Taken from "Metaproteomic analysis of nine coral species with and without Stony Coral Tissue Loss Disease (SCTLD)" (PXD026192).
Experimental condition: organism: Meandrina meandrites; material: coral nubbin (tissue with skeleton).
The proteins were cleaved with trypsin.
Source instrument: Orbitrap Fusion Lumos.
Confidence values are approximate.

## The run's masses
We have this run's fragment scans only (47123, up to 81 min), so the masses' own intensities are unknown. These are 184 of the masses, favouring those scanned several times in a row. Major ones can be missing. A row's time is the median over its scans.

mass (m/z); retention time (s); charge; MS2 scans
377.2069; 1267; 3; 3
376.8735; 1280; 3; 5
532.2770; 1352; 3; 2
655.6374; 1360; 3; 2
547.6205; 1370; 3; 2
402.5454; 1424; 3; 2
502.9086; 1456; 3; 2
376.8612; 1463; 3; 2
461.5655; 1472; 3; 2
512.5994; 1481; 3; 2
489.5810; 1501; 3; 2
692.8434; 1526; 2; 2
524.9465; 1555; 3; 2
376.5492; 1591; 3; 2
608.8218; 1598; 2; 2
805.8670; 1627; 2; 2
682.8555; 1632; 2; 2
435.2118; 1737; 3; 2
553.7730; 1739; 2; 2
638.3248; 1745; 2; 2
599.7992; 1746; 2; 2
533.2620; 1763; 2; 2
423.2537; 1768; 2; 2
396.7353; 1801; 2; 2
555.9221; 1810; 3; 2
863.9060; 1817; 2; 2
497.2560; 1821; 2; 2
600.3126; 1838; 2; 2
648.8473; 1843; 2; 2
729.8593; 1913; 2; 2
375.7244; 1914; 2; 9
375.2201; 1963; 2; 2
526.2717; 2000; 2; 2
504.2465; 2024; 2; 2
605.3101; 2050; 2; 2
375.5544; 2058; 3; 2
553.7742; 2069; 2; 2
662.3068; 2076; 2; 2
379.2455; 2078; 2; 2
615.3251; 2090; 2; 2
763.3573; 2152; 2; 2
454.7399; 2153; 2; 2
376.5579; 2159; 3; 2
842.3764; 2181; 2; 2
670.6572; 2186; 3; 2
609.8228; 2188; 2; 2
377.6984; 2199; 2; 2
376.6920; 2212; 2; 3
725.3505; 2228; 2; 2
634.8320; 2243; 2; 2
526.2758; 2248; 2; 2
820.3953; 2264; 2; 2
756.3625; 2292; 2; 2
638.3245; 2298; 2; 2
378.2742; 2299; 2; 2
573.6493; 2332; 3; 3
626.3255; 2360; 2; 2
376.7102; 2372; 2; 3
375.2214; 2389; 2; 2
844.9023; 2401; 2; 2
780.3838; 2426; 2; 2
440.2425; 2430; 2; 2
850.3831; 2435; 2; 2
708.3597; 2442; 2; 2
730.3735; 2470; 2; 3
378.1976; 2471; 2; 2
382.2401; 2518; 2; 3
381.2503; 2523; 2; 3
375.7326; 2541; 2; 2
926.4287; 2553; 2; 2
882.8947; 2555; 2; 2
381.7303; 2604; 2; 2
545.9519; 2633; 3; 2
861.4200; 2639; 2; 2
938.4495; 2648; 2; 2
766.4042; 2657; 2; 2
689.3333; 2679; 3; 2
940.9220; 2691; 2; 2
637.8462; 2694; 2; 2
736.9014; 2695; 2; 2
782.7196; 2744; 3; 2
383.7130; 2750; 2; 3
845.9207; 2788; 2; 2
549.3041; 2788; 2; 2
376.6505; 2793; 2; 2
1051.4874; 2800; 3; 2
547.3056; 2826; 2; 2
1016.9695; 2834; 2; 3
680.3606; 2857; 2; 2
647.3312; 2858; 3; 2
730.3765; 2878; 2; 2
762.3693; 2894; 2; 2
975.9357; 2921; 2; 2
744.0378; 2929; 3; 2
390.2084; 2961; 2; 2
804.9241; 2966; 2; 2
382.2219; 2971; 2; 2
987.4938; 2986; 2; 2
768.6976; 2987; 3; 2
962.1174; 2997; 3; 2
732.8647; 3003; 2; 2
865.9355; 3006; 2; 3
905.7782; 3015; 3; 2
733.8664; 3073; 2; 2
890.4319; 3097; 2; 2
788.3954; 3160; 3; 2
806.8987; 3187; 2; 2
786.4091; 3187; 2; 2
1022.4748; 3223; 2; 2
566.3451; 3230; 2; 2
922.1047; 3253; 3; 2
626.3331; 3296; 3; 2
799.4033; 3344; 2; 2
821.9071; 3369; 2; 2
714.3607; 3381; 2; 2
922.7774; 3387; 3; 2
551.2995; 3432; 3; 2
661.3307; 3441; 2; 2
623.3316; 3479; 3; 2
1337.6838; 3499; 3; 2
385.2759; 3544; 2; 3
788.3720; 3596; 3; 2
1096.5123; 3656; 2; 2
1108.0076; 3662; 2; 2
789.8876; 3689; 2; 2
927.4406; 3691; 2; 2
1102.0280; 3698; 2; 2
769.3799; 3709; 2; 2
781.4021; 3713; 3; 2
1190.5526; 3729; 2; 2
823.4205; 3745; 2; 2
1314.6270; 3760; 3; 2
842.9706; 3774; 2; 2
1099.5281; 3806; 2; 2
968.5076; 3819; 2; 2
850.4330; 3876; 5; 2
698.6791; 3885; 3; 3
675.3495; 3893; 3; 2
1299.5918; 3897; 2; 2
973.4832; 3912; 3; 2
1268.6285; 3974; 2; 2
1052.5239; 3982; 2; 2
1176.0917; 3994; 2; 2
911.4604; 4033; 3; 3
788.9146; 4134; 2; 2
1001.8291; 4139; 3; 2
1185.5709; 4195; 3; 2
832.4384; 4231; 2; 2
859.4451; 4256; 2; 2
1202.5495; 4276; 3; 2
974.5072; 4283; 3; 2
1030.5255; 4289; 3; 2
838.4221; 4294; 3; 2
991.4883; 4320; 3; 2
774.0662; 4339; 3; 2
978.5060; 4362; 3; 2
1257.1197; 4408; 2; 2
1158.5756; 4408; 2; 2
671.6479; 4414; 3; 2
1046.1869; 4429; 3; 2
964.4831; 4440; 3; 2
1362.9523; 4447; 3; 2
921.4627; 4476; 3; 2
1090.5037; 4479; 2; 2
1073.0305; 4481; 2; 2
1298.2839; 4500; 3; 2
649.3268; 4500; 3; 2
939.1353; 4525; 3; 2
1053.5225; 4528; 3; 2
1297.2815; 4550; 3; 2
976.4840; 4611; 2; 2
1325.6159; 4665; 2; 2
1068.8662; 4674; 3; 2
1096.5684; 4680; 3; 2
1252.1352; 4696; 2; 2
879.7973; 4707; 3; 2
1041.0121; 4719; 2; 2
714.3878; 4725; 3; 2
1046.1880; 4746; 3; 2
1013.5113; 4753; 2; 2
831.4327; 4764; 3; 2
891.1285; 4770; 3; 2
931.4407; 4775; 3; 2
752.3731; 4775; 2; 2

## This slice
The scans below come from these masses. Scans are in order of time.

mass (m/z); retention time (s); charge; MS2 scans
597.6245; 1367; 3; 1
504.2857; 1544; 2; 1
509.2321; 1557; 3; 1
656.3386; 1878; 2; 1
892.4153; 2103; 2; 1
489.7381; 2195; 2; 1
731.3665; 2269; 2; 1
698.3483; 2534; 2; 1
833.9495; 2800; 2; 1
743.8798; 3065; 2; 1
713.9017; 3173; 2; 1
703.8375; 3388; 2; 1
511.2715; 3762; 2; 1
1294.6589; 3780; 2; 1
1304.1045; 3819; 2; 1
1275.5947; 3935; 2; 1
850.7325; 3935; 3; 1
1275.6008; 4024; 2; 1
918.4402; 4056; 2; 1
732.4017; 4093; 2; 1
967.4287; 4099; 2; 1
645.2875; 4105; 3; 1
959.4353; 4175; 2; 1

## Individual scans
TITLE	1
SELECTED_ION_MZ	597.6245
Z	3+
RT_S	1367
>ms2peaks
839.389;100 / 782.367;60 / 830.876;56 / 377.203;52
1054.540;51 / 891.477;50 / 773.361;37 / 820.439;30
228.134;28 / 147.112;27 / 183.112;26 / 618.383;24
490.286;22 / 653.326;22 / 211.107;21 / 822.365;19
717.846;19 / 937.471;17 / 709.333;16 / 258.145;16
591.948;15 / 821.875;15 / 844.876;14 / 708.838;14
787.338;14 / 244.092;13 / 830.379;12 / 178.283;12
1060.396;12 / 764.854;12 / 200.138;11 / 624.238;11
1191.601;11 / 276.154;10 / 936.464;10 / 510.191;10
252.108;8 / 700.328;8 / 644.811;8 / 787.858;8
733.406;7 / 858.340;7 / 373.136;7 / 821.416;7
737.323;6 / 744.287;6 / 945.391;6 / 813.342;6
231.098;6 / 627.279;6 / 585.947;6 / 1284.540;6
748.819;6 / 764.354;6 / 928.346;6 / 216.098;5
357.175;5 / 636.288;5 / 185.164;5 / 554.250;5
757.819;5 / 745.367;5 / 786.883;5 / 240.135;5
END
Fragment annotation: none
Peptide call: none found

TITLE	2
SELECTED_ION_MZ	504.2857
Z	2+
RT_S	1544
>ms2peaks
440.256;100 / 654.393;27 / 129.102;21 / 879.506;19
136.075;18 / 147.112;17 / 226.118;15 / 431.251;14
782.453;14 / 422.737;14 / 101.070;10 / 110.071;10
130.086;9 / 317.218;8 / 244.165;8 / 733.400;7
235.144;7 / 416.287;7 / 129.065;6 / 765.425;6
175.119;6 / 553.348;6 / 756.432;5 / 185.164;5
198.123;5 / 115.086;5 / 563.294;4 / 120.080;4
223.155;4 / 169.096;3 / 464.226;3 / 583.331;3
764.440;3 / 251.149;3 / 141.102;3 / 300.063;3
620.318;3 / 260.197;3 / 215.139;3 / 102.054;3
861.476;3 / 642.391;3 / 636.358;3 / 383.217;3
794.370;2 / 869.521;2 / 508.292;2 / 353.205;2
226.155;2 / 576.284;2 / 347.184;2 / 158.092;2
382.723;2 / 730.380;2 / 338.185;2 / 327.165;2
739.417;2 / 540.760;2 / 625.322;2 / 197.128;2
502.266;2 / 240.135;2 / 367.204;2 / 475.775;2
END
Fragment annotation:
101.070: a2
110.071: Imm-H
129.065: b2
129.102: y1-H2O
130.086: y1-NH3
141.102: int. AP-CO
147.112: y1
169.096: int. AP
198.123: a3
226.118: b3
260.197: y2
317.218: y3
327.165: int. PQT
338.185: int. THV
382.723: y7-H2O++
383.217: y7-NH3++
416.287: y4
431.251: y8-H2O++
440.256: y8++
464.226: int. PQTH
475.775: y9++
553.348: y5
563.294: int. PQTHV
620.318: int. PQTHVG
654.393: y6
764.440: y7-H2O
765.425: y7-NH3
782.453: y7
879.506: y8
Peptide call: GAPQTHVGLK, 0.99

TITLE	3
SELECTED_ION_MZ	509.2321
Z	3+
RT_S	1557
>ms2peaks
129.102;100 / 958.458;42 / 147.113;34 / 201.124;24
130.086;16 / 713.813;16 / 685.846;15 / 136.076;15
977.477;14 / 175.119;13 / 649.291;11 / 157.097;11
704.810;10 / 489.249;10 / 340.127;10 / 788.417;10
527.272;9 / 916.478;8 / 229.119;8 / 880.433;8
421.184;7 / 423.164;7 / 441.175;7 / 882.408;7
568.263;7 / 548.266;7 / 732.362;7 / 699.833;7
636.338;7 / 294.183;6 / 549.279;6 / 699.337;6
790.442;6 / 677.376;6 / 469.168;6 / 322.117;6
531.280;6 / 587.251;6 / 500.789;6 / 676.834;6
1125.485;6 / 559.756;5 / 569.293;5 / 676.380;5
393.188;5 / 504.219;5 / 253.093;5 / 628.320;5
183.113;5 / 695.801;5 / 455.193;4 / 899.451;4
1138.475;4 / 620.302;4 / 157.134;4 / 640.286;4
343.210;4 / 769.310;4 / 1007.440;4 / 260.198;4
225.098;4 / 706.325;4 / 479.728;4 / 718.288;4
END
Fragment annotation:
129.102: y1-H2O
130.086: y1-NH3
136.076: Imm-Y
147.113: y1
201.124: a2
229.119: b2
294.183: y2
322.117: int. SDH-H2O
340.127: int. SDH
469.168: int. ESDH
479.728: y8++
548.266: y9++
569.293: y5
640.286: y11-H2O++
649.291: y11++
704.810: y12-H2O++
713.813: y12++
732.362: y6
958.458: y8
Peptide call: VESDHPEYSSTFK, 0.99

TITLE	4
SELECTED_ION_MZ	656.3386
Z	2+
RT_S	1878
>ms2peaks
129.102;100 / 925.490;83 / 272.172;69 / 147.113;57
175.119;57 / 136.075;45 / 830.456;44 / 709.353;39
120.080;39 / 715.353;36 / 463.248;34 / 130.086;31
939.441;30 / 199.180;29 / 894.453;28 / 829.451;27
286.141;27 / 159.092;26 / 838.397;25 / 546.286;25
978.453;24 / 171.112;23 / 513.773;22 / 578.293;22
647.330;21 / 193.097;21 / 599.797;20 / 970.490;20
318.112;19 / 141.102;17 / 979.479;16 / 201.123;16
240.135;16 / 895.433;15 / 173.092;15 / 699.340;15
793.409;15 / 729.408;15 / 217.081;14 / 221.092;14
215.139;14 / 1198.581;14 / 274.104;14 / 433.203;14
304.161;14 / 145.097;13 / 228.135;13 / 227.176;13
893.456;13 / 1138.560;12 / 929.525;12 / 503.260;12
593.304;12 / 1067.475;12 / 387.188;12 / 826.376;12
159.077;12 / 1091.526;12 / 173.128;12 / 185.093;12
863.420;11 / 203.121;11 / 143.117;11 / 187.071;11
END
Fragment annotation:
129.102: y1-H2O
130.086: y1-NH3
143.117: a2
147.113: y1
159.092: Imm-W
171.112: b2
274.104: int. GDT
286.141: b3
387.188: b4
463.248: y8++
513.773: y9++
578.293: y5
593.304: int. PLHSAS
599.797: y11++
647.330: precursor-H2O++
715.353: y6
925.490: y8
979.479: b10
1198.581: y11
Peptide call: LGDTPLHSASWK, 0.99

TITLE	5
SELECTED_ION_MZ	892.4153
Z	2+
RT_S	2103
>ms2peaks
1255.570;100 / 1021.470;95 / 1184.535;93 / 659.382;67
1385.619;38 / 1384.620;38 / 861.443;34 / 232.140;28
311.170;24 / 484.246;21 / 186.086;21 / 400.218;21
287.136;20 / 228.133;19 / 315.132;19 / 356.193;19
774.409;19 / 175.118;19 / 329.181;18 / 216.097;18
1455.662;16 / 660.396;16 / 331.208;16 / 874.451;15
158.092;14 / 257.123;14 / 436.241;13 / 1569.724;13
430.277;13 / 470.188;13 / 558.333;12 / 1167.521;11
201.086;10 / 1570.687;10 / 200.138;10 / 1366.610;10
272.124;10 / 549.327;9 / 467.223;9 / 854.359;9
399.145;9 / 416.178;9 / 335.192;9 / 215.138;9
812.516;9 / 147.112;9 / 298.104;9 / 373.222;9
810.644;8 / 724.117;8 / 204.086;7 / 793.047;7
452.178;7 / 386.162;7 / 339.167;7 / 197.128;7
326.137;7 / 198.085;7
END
Fragment annotation:
158.092: y1-NH3
175.118: y1
186.086: int. NA
197.128: b2-H2O
198.085: int. TN-H2O
201.086: int. AE
215.138: b2
216.097: int. TN
228.133: int. GAV
232.140: y2
272.124: int. AEA
287.136: int. TNA
311.170: b3-H2O
329.181: b3
331.208: y3
400.218: b4
416.178: int. TNAE
430.277: y4
558.333: y6
659.382: y7
774.409: y8
861.443: y9
1021.470: y10
1184.535: y11
1255.570: y12
1366.610: y13-H2O
1384.620: y13
1385.619: y13 isotope
1455.662: y14
Peptide call: ITNAEAYC(+57.02)SDTGAVVGR, 0.99

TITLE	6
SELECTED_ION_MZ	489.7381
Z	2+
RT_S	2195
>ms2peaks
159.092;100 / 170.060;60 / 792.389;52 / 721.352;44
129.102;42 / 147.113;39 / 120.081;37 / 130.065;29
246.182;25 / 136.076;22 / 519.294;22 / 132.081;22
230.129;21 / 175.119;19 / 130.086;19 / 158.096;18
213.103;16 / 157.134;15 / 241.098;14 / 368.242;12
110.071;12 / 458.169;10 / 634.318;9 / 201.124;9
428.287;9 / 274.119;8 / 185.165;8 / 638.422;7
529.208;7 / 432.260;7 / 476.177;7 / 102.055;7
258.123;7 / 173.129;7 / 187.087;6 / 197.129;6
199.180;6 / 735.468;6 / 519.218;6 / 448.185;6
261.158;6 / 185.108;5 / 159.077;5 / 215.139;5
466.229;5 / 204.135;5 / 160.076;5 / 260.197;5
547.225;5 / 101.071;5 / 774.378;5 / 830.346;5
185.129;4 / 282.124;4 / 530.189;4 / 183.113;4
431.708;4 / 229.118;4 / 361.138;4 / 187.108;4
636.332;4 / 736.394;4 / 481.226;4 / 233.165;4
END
Fragment annotation:
129.102: y1-H2O
130.086: y1-NH3
147.113: y1
159.077: int. AS
159.092: Imm-W
230.129: a2
246.182: y2
258.123: b2
274.119: int. SW
361.138: int. ASDS
432.260: y3
476.177: int. SDSW
481.226: precursor-NH3++
519.294: y4
529.208: b5-H2O
634.318: y5
721.352: y6
774.378: y7-H2O
792.389: y7
Peptide call: WASDSWVK, 0.99

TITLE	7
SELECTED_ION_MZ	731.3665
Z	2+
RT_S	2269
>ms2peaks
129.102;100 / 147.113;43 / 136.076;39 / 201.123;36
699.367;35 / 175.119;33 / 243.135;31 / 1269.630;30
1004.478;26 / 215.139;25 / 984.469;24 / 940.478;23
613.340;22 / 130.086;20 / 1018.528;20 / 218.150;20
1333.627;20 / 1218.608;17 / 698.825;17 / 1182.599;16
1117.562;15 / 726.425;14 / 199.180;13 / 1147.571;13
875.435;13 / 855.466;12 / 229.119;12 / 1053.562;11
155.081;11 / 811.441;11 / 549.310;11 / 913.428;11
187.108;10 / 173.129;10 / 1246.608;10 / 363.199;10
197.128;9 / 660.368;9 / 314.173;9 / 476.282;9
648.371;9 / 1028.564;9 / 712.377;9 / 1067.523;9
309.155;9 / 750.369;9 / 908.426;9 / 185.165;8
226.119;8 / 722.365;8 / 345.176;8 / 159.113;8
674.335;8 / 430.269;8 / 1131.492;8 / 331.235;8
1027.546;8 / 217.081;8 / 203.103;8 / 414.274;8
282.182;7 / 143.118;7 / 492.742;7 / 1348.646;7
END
Fragment annotation:
129.102: y1-H2O
130.086: y1-NH3
136.076: Imm-Y
147.113: y1
201.123: y2-NH3
218.150: y2
331.235: y3
345.176: b3
414.274: y4-CH4SO
492.742: b8++
549.310: y5
648.371: y6-CH4SO
699.367: precursor-CH4SO++
712.377: y6
722.365: precursor-H2O++
750.369: b6
811.441: y7-CH4SO
875.435: y7
913.428: b7
940.478: y8-CH4SO
984.469: b8
1004.478: y8
1053.562: y9-CH4SO
1117.562: y9
1131.492: b9
1182.599: y10-CH4SO
1246.608: y10
1269.630: y11-CH4SO
1333.627: y11
Peptide call: KSEIEYYAM(+15.99)LAK, 0.99

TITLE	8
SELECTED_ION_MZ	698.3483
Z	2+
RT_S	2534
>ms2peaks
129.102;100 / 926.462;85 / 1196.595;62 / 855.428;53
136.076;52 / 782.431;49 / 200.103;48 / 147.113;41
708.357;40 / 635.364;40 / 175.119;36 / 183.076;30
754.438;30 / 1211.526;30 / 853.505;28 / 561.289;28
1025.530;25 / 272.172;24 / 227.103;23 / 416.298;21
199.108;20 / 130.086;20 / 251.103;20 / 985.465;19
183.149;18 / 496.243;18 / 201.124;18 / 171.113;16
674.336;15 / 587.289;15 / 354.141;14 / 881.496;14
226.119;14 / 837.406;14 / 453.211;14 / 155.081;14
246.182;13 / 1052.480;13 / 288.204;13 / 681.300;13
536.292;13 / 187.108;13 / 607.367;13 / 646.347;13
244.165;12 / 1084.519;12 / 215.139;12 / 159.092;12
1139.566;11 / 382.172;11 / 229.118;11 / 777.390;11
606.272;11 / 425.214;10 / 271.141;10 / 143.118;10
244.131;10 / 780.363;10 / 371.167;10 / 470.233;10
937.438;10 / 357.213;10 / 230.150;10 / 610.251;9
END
Fragment annotation:
129.102: y1-H2O
130.086: y1-NH3
147.113: y1
183.076: b2-NH3
200.103: b2
246.182: y2
271.141: int. GNV
354.141: b4-NH3
357.213: y3-H2O
371.167: b4
453.211: b5-NH3
470.233: b5
561.289: y5
708.357: y6
837.406: y7-H2O
855.428: y7
926.462: y8
1025.530: y9
1139.566: y10
1196.595: y11
Peptide call: AQGNVAFFGEEVK, 0.99

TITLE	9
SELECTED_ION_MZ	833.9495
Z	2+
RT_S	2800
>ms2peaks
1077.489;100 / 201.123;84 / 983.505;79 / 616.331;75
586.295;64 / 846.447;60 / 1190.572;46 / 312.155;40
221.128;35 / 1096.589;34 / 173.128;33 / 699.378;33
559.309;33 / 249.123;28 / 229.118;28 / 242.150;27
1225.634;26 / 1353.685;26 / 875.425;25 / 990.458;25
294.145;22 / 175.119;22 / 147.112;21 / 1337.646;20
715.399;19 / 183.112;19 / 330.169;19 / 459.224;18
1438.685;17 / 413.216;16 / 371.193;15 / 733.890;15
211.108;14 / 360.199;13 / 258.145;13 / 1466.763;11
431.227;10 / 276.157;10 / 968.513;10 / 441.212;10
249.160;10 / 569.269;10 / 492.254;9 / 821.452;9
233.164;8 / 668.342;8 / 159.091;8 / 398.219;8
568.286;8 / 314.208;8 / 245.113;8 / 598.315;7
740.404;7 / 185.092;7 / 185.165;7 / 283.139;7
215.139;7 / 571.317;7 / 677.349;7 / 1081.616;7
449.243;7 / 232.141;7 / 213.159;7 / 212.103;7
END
Fragment annotation:
173.128: a2
175.119: y1
183.112: b2-H2O
185.165: int. VI-CO
201.123: b2
213.159: int. VI
232.141: y2
242.150: int. IQ
314.208: b3
360.199: y3
371.193: int. IQE
398.219: int. LHF
492.254: y8++
568.286: y5-H2O
569.269: y5-NH3
586.295: y5
668.342: y11-H2O++
677.349: y11++
699.378: y6
733.890: y12++
821.452: b7
846.447: y7
968.513: b8
983.505: y8
1096.589: y9
1225.634: y10
1353.685: y11
1466.763: y12
Peptide call: TVIQELHFLPEQGR, 0.99

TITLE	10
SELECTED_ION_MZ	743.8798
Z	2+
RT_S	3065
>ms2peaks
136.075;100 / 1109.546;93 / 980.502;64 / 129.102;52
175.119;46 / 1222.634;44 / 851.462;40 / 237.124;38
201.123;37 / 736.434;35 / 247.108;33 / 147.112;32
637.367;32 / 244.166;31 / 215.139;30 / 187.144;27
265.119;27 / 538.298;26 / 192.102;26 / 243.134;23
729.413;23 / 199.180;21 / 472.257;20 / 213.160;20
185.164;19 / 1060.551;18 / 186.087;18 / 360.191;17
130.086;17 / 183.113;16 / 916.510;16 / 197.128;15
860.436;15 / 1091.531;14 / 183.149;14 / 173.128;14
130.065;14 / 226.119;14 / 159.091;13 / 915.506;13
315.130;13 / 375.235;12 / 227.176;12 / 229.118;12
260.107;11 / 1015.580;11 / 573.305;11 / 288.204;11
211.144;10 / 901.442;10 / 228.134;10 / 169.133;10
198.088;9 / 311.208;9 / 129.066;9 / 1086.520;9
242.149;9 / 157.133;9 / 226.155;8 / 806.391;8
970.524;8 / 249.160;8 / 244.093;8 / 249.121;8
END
Fragment annotation:
136.075: Imm-Y
173.128: int. SI-CO
175.119: y1
183.113: int. SI-H2O
187.144: int. TI-CO
197.128: int. TI-H2O
201.123: int. SI
215.139: int. TI
237.124: a2
243.134: int. IE
247.108: b2-H2O
265.119: b2
288.204: y2
360.191: b3-H2O
375.235: y3
538.298: y4
637.367: y5
736.434: y6
851.462: y7
980.502: y8
1091.531: y9-H2O
1109.546: y9
1222.634: y10
Peptide call: YTIEEDVVYSIR, 0.99

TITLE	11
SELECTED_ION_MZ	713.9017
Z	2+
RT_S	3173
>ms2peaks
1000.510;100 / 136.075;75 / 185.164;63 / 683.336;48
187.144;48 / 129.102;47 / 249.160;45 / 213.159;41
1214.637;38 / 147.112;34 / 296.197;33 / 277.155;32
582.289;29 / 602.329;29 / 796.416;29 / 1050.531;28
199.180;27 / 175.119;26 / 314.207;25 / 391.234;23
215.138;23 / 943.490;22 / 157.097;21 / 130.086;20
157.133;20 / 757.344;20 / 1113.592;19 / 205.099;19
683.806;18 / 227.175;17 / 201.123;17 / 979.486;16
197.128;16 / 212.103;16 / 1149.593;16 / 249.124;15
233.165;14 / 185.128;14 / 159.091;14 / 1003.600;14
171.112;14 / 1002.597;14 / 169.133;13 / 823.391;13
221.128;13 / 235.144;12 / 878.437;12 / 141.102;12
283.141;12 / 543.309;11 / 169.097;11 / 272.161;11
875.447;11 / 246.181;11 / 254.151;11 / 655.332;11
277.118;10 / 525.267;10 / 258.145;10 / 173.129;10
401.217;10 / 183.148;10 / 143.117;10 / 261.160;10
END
Fragment annotation:
129.102: y1-H2O
130.086: y1-NH3
136.075: Imm-Y
143.117: int. IG-CO
147.112: y1
171.112: int. IG
173.129: int. VT-CO
185.164: a2
187.144: int. TI-CO
197.128: int. TI-H2O
201.123: int. VT
205.099: int. GF
213.159: b2
215.138: int. TI
233.165: int. FI-CO
254.151: int. TIG-H2O
261.160: int. FI
272.161: int. TIG
296.197: b3-H2O
314.207: b3
525.267: y4
582.289: y5
683.336: y6
796.416: y7
943.490: y8
1000.510: y9
1113.592: y10
1214.637: y11
Peptide call: LVTIGFITGYQSK, 0.98

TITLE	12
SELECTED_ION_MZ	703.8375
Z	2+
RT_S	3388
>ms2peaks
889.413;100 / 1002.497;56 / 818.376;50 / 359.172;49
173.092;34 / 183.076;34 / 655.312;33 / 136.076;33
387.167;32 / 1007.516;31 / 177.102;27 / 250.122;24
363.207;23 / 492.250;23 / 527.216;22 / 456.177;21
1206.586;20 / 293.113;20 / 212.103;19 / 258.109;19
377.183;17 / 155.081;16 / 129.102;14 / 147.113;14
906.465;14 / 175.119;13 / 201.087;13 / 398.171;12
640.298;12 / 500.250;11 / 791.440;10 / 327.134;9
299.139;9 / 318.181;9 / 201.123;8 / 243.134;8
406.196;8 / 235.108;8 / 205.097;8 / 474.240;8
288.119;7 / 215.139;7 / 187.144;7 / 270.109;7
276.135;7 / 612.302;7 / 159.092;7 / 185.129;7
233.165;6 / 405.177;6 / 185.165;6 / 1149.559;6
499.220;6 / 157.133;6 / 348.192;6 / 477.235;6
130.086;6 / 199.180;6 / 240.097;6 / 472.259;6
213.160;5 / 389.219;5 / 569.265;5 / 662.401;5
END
Fragment annotation:
129.102: y1-H2O
130.086: y1-NH3
136.076: Imm-Y
147.113: y1
157.133: int. LA-CO
173.092: a2
177.102: int. GF-CO
183.076: b2-H2O
185.129: int. LA
201.087: b2
205.097: int. GF
215.139: int. EI-CO
235.108: int. AY
240.097: b3-H2O
243.134: int. EI
250.122: y2
258.109: b3
276.135: int. AGF
293.113: int. YE
299.139: int. YY-CO
318.181: int. GFL
327.134: int. YY
348.192: int. LAY
363.207: y3
377.183: a4
387.167: b4-H2O
389.219: int. AGFL
398.171: int. AYY
405.177: b4
406.196: int. YEI
456.177: int. YYE
474.240: y4-H2O
492.250: y4
500.250: b5-H2O
527.216: int. AYYE
569.265: int. YYEI
655.312: y5
818.376: y6
889.413: y7
1002.497: y8
1149.559: y9
1206.586: y10
Peptide call: EAGFLAYYEICK, 0.99

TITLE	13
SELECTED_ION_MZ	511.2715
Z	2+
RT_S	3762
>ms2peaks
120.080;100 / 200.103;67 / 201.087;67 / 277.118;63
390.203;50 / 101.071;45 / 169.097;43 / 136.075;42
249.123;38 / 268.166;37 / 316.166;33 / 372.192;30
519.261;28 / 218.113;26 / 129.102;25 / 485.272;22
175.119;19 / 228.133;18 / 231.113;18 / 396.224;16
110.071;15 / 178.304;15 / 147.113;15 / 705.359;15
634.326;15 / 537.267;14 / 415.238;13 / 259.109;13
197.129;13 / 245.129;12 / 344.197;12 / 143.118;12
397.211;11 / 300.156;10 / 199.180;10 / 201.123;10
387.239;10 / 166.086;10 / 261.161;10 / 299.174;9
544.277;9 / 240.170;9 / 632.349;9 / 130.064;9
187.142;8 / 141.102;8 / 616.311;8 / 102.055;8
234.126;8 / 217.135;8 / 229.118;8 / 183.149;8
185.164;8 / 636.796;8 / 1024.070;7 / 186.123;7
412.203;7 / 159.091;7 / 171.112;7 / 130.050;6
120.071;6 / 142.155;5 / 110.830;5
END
Fragment annotation:
101.071: Imm-Q
102.055: a1
120.080: Imm-F
141.102: int. PA-CO
143.118: int. AV-CO
169.097: int. PA
171.112: int. AV
200.103: y2-H2O
201.087: y2-NH3
217.135: int. FP-CO
218.113: y2
228.133: int. VQ
245.129: int. FP
249.123: a2
259.109: b2-H2O
261.161: int. FI
268.166: int. PAV
277.118: b2
299.174: y3-H2O
300.156: y3-NH3
316.166: int. FPA
372.192: b3-H2O
390.203: b3
396.224: int. PAVQ
485.272: y5
519.261: b4-H2O
537.267: b4
616.311: b5-H2O
632.349: y6
634.326: b5
705.359: b6
Peptide call: EFIFPAVQA, 0.99

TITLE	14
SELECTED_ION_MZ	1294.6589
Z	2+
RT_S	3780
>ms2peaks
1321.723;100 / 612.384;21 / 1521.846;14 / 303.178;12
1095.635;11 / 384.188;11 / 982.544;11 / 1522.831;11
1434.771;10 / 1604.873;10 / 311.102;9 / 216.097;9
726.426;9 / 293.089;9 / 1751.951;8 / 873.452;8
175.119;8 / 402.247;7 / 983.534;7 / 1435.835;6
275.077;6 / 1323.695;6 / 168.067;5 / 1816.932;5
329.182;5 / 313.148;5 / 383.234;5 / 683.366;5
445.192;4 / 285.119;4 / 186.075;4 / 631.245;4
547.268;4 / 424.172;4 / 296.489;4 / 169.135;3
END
Fragment annotation: none
Peptide call: none found

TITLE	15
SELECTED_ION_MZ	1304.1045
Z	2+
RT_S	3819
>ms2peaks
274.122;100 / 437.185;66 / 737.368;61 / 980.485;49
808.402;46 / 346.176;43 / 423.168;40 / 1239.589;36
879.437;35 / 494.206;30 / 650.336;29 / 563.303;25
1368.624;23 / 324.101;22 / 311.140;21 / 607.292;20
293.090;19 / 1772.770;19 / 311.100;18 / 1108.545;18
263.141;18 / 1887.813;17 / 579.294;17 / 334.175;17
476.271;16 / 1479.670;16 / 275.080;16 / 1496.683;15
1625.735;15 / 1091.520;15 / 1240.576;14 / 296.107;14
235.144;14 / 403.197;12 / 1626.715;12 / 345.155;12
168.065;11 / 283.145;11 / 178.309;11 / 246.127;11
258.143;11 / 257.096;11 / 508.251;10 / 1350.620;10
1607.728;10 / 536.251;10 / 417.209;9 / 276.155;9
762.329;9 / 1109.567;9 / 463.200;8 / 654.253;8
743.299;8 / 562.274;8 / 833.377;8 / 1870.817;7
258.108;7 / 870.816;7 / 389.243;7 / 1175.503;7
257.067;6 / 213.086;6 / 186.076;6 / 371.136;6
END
Fragment annotation:
235.144: int. YV-CO
246.127: a2
258.108: int. EQ
258.143: y2-H2O
263.141: int. YV
274.122: b2
276.155: y2
296.107: int. C(+57.02)Y-CO
324.101: int. C(+57.02)Y
334.175: int. YVA
389.243: y3
423.168: int. C(+57.02)YV
437.185: b3
476.271: y4
494.206: int. C(+57.02)YVA
536.251: b4
563.303: y5
579.294: a5
607.292: b5
650.336: y6
737.368: y7
808.402: y8
879.437: y9
980.485: y10
1091.520: y11-NH3
1108.545: y11
1239.589: b10
1350.620: b11-H2O
1368.624: b11
1479.670: y14-NH3
1496.683: y14
1607.728: y15-H2O
1625.735: y15
1772.770: y16
1870.817: b16
1887.813: y17
Peptide call: LC(+57.02)YVALDFEQEMQTAASSSSLEK, 0.99

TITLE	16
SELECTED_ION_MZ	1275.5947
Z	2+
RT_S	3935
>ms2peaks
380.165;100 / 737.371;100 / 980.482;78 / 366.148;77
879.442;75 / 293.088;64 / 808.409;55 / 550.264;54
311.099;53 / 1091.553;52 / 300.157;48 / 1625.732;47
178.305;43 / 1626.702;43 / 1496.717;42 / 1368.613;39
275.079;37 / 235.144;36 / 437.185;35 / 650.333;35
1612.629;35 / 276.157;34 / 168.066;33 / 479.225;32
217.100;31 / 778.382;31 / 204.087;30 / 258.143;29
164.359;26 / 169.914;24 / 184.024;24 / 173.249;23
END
Compared with scan 15, this peptide measures about 57.02 Da lighter. The peaks in common include that scan's y2, y6, y7, y8, y9, y10 and y15. Shifted by that mass: that scan's b2 to 217.100, b3 to 380.165, b4 to 479.225, b5 to 550.264.
Fragment annotation:
217.100: b2
258.143: y2-H2O
276.157: y2
300.157: int. ALD
366.148: int. CYV
380.165: b3
437.185: int. CYVA
479.225: b4
550.264: b5
650.333: y6
737.371: y7
778.382: b7
808.409: y8
879.442: y9
980.482: y10
1368.613: y13
1496.717: y14
1625.732: y15
Peptide call: LCYVALDFEQEMQTAASSSSLEK, 0.99

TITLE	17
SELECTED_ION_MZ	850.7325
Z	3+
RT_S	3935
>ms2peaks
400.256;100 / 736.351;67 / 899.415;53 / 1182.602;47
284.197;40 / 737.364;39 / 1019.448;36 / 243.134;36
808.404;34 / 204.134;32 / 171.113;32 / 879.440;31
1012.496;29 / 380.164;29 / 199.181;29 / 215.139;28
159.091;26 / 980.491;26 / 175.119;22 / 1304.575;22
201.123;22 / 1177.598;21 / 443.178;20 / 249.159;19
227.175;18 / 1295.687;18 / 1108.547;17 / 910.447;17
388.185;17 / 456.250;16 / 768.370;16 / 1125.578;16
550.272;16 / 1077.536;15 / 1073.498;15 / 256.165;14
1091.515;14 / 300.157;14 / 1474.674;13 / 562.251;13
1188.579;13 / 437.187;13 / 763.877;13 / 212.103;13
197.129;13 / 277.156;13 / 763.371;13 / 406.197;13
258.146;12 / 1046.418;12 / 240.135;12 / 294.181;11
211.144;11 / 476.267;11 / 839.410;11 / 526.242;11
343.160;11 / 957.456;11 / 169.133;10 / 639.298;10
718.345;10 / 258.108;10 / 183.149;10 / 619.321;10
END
Same neutral mass as scan 16, in a different charge state and at about the same time. Recurring here: scan 16's b3, b5, y7, y8, y9 and y10.
Fragment annotation:
258.146: y2-H2O
380.164: b3
476.267: y4
550.272: b5
737.364: y7
808.404: y8
879.440: y9
980.491: y10
1091.515: y11-NH3
1108.547: y11
Peptide call: LCYVALDFEQEMQTAASSSSLEK, 0.90

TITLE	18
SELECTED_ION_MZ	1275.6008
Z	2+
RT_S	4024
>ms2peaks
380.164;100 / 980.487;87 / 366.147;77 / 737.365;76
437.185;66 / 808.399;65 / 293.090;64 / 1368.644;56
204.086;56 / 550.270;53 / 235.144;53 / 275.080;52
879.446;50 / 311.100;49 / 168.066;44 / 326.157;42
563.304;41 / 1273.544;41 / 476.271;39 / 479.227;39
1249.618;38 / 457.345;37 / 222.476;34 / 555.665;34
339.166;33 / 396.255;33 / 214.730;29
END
The same neutral mass as scan 17, at another charge. Recurring here: that scan's b3, b5, y4, y7, y8, y9 and y10.
Fragment annotation:
366.147: int. CYV
380.164: b3
437.185: int. CYVA
476.271: y4
479.227: b4
550.270: b5
563.304: y5
737.365: y7
808.399: y8
879.446: y9
980.487: y10
1368.644: y13
Peptide call: LCYVALDFEQEMQTAASSSSLEK, 0.90

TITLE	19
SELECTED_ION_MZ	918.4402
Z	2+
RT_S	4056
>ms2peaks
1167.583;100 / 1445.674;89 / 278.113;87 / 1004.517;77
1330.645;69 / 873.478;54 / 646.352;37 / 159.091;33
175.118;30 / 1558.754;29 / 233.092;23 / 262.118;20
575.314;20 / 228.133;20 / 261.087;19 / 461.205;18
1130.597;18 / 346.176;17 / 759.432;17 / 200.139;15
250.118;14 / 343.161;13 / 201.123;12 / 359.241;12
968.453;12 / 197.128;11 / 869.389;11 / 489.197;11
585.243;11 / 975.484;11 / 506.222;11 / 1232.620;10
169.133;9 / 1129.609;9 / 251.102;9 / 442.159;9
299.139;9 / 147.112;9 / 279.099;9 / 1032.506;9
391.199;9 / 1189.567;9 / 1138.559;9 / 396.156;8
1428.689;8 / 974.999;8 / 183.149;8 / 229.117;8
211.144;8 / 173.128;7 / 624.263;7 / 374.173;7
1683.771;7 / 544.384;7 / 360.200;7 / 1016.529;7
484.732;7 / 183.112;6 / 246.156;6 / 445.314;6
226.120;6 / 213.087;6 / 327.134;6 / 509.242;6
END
Fragment annotation:
175.118: y1
200.139: int. NI-CO
201.123: int. ID-CO
228.133: int. NI
229.117: int. ID
246.156: y2
250.118: a2
251.102: int. DY-CO
261.087: b2-NH3
278.113: b2
279.099: int. DY
299.139: int. YY-CO
327.134: int. YY
343.161: int. NID
359.241: y3
374.173: b3-NH3
391.199: b3
442.159: int. DYY
489.197: b4-NH3
506.222: b4
575.314: y5
646.352: y6
759.432: y7
873.478: y8
1004.517: y9
1167.583: y10
1330.645: y11
1445.674: y12
1558.754: y13
Peptide call: YNIDYYMNLASELAR, 0.99

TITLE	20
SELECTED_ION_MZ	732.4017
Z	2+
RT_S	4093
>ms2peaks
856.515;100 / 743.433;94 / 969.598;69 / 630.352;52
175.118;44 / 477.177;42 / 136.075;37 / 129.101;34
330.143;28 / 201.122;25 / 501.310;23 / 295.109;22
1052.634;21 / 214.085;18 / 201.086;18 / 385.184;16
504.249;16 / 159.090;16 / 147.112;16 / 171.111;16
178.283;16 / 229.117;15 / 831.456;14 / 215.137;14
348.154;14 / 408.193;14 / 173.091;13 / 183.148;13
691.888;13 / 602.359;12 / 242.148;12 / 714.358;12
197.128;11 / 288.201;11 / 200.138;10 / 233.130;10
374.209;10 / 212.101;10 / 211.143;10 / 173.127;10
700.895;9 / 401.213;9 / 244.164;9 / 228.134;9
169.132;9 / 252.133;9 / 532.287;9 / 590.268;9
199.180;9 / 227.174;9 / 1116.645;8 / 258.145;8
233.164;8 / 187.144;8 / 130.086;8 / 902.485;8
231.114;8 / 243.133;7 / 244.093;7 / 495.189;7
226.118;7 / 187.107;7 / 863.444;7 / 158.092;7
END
Fragment annotation:
158.092: y1-NH3
173.091: a2
175.118: y1
199.180: int. IL-CO
201.086: b2
215.137: int. LE-CO
227.174: int. IL
243.133: int. LE
244.093: int. EN
288.201: y2
295.109: int. FM(+15.99)
330.143: b3-H2O
348.154: b3
374.209: int. M(+15.99)IL
408.193: int. FM(+15.99)I
477.177: b4-H2O
495.189: b4
501.310: y4
590.268: b5-H2O
630.352: y5
743.433: y6
856.515: y7
969.598: y8
1052.634: y9-CH4SO
1116.645: y9
Peptide call: EAFM(+15.99)ILLENVLR, 0.99

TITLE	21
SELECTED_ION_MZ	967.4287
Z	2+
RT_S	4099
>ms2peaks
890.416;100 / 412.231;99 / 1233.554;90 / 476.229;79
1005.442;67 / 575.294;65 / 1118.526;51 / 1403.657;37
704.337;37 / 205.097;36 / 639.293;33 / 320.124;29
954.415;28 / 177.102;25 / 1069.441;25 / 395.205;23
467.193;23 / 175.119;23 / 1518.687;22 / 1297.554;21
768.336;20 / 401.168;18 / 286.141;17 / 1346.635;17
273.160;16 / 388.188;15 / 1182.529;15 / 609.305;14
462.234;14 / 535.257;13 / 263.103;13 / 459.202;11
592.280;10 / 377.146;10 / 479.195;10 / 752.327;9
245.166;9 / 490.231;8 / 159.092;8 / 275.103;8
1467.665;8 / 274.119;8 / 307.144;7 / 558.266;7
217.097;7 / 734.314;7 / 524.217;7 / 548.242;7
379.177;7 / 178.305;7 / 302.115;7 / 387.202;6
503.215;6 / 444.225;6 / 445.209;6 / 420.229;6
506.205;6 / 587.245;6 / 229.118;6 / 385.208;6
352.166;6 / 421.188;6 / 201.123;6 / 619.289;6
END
Fragment annotation:
159.092: Imm-W
175.119: y1
177.102: a2
205.097: b2
286.141: int. DGL
302.115: int. PGM(+15.99)
320.124: int. GFD
352.166: b3
377.146: int. GFDG
379.177: y3
401.168: int. DGLD
412.231: y4-CH4SO
459.202: y4-NH3
467.193: b4
476.229: y4
479.195: int. WEY
506.205: b5-H2O
524.217: b5
575.294: y5-CH4SO
619.289: b6-H2O
639.293: y5
704.337: y6-CH4SO
734.314: b7-H2O
752.327: b7
768.336: y6
890.416: y7-CH4SO
954.415: y7
1005.442: y8-CH4SO
1069.441: y8
1118.526: y9-CH4SO
1182.529: y9
1233.554: y10-CH4SO
1297.554: y10
1346.635: y11-CH4SO
1403.657: y12-CH4SO
1467.665: y12
1518.687: y13-CH4SO
Peptide call: FGFDGLDLDWEYPGM(+15.99)R, 0.99

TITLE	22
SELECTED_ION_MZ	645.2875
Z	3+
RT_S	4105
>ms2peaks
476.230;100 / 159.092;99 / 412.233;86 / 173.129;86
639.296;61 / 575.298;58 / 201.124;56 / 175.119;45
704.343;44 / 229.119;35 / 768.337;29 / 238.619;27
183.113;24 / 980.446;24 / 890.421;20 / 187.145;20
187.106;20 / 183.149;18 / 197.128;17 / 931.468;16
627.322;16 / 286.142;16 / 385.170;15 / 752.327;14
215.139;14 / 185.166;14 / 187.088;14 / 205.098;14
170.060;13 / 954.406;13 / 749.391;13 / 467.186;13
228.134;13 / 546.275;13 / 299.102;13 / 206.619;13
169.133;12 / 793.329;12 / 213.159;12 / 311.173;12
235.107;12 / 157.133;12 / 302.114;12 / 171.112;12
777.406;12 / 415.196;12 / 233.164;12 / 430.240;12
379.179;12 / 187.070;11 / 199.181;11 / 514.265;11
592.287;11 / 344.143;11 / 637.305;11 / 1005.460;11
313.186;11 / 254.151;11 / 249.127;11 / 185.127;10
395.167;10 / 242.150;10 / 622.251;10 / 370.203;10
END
Same neutral mass as scan 21, at another charge and at about the same time. Recurring here: that scan's b4, b7, y1, y3, y4, y5, y6 and y7.
Fragment annotation:
159.092: Imm-W
175.119: y1
187.088: b2-H2O
205.098: b2
206.619: y4-CH4SO++
238.619: y4++
286.142: int. DGL
379.179: y3
412.233: y4-CH4SO
415.196: int. LDW
467.186: b4
476.230: y4
575.298: y5-CH4SO
637.305: b6
639.296: y5
704.343: y6-CH4SO
752.327: b7
768.337: y6
890.421: y7-CH4SO
954.406: y7
980.446: b9
Peptide call: FGFDGLDLDWEYPGM(+15.99)R, 0.98

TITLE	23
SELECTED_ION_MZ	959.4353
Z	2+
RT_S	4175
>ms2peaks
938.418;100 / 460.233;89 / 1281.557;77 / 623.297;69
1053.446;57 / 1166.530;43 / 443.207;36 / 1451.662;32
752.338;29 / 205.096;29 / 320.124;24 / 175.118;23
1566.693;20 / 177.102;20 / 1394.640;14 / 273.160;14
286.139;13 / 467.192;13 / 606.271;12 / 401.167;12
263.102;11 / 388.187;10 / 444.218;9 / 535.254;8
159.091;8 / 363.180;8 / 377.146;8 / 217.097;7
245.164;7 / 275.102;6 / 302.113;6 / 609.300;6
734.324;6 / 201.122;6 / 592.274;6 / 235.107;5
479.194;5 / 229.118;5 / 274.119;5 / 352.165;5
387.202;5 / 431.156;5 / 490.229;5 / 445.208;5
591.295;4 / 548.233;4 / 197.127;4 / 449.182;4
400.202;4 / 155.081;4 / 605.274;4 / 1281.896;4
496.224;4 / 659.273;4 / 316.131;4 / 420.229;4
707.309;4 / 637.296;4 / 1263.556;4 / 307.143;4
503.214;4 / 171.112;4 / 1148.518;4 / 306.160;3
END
Relative to scan 22, the neutral mass is about 15.98 Da lighter. The peaks in common include scan 22's b2, b4, b6 and y1. Moved by the same mass: scan 22's y5 to 623.297, y7 to 938.418.
Fragment annotation:
155.081: int. PG
159.091: Imm-W
171.112: int. GL
175.118: y1
177.102: a2
201.122: int. LD-CO
205.096: b2
229.118: int. LD
235.107: int. FD-CO
263.102: int. FD
274.119: int. DW-CO
286.139: int. DGL
302.113: int. DW
306.160: y2
316.131: int. WE
320.124: int. GFD
352.165: b3
363.180: y3
377.146: int. GFDG
401.167: int. DGLD
431.156: int. DWE
443.207: y4-NH3
449.182: b4-H2O
460.233: y4
467.192: b4
479.194: int. WEY
606.271: y5-NH3
609.300: a6
623.297: y5
637.296: b6
938.418: y7
1053.446: y8
1263.556: y10-H2O
1281.557: y10
1394.640: y11
1451.662: y12
1566.693: y13
Peptide call: FGFDGLDLDWEYPGMR, 0.90

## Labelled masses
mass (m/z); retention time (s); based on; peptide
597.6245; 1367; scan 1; unknown
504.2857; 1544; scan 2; GAPQTHVGLK
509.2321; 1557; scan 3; VESDHPEYSSTFK
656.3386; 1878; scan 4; LGDTPLHSASWK
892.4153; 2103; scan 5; ITNAEAYC(+57.02)SDTGAVVGR
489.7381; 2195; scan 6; WASDSWVK
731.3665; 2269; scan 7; KSEIEYYAM(+15.99)LAK
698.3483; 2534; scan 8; AQGNVAFFGEEVK
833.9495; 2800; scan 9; TVIQELHFLPEQGR
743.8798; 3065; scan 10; YTIEEDVVYSIR
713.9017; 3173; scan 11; LVTIGFITGYQSK
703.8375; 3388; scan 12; EAGFLAYYEICK
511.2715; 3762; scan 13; EFIFPAVQA
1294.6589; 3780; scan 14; unknown
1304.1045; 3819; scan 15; LC(+57.02)YVALDFEQEMQTAASSSSLEK
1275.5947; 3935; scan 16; LCYVALDFEQEMQTAASSSSLEK
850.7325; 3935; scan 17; LCYVALDFEQEMQTAASSSSLEK
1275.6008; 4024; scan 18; LCYVALDFEQEMQTAASSSSLEK
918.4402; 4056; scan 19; YNIDYYMNLASELAR
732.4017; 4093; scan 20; EAFM(+15.99)ILLENVLR
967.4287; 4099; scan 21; FGFDGLDLDWEYPGM(+15.99)R
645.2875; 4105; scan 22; FGFDGLDLDWEYPGM(+15.99)R
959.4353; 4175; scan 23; FGFDGLDLDWEYPGMR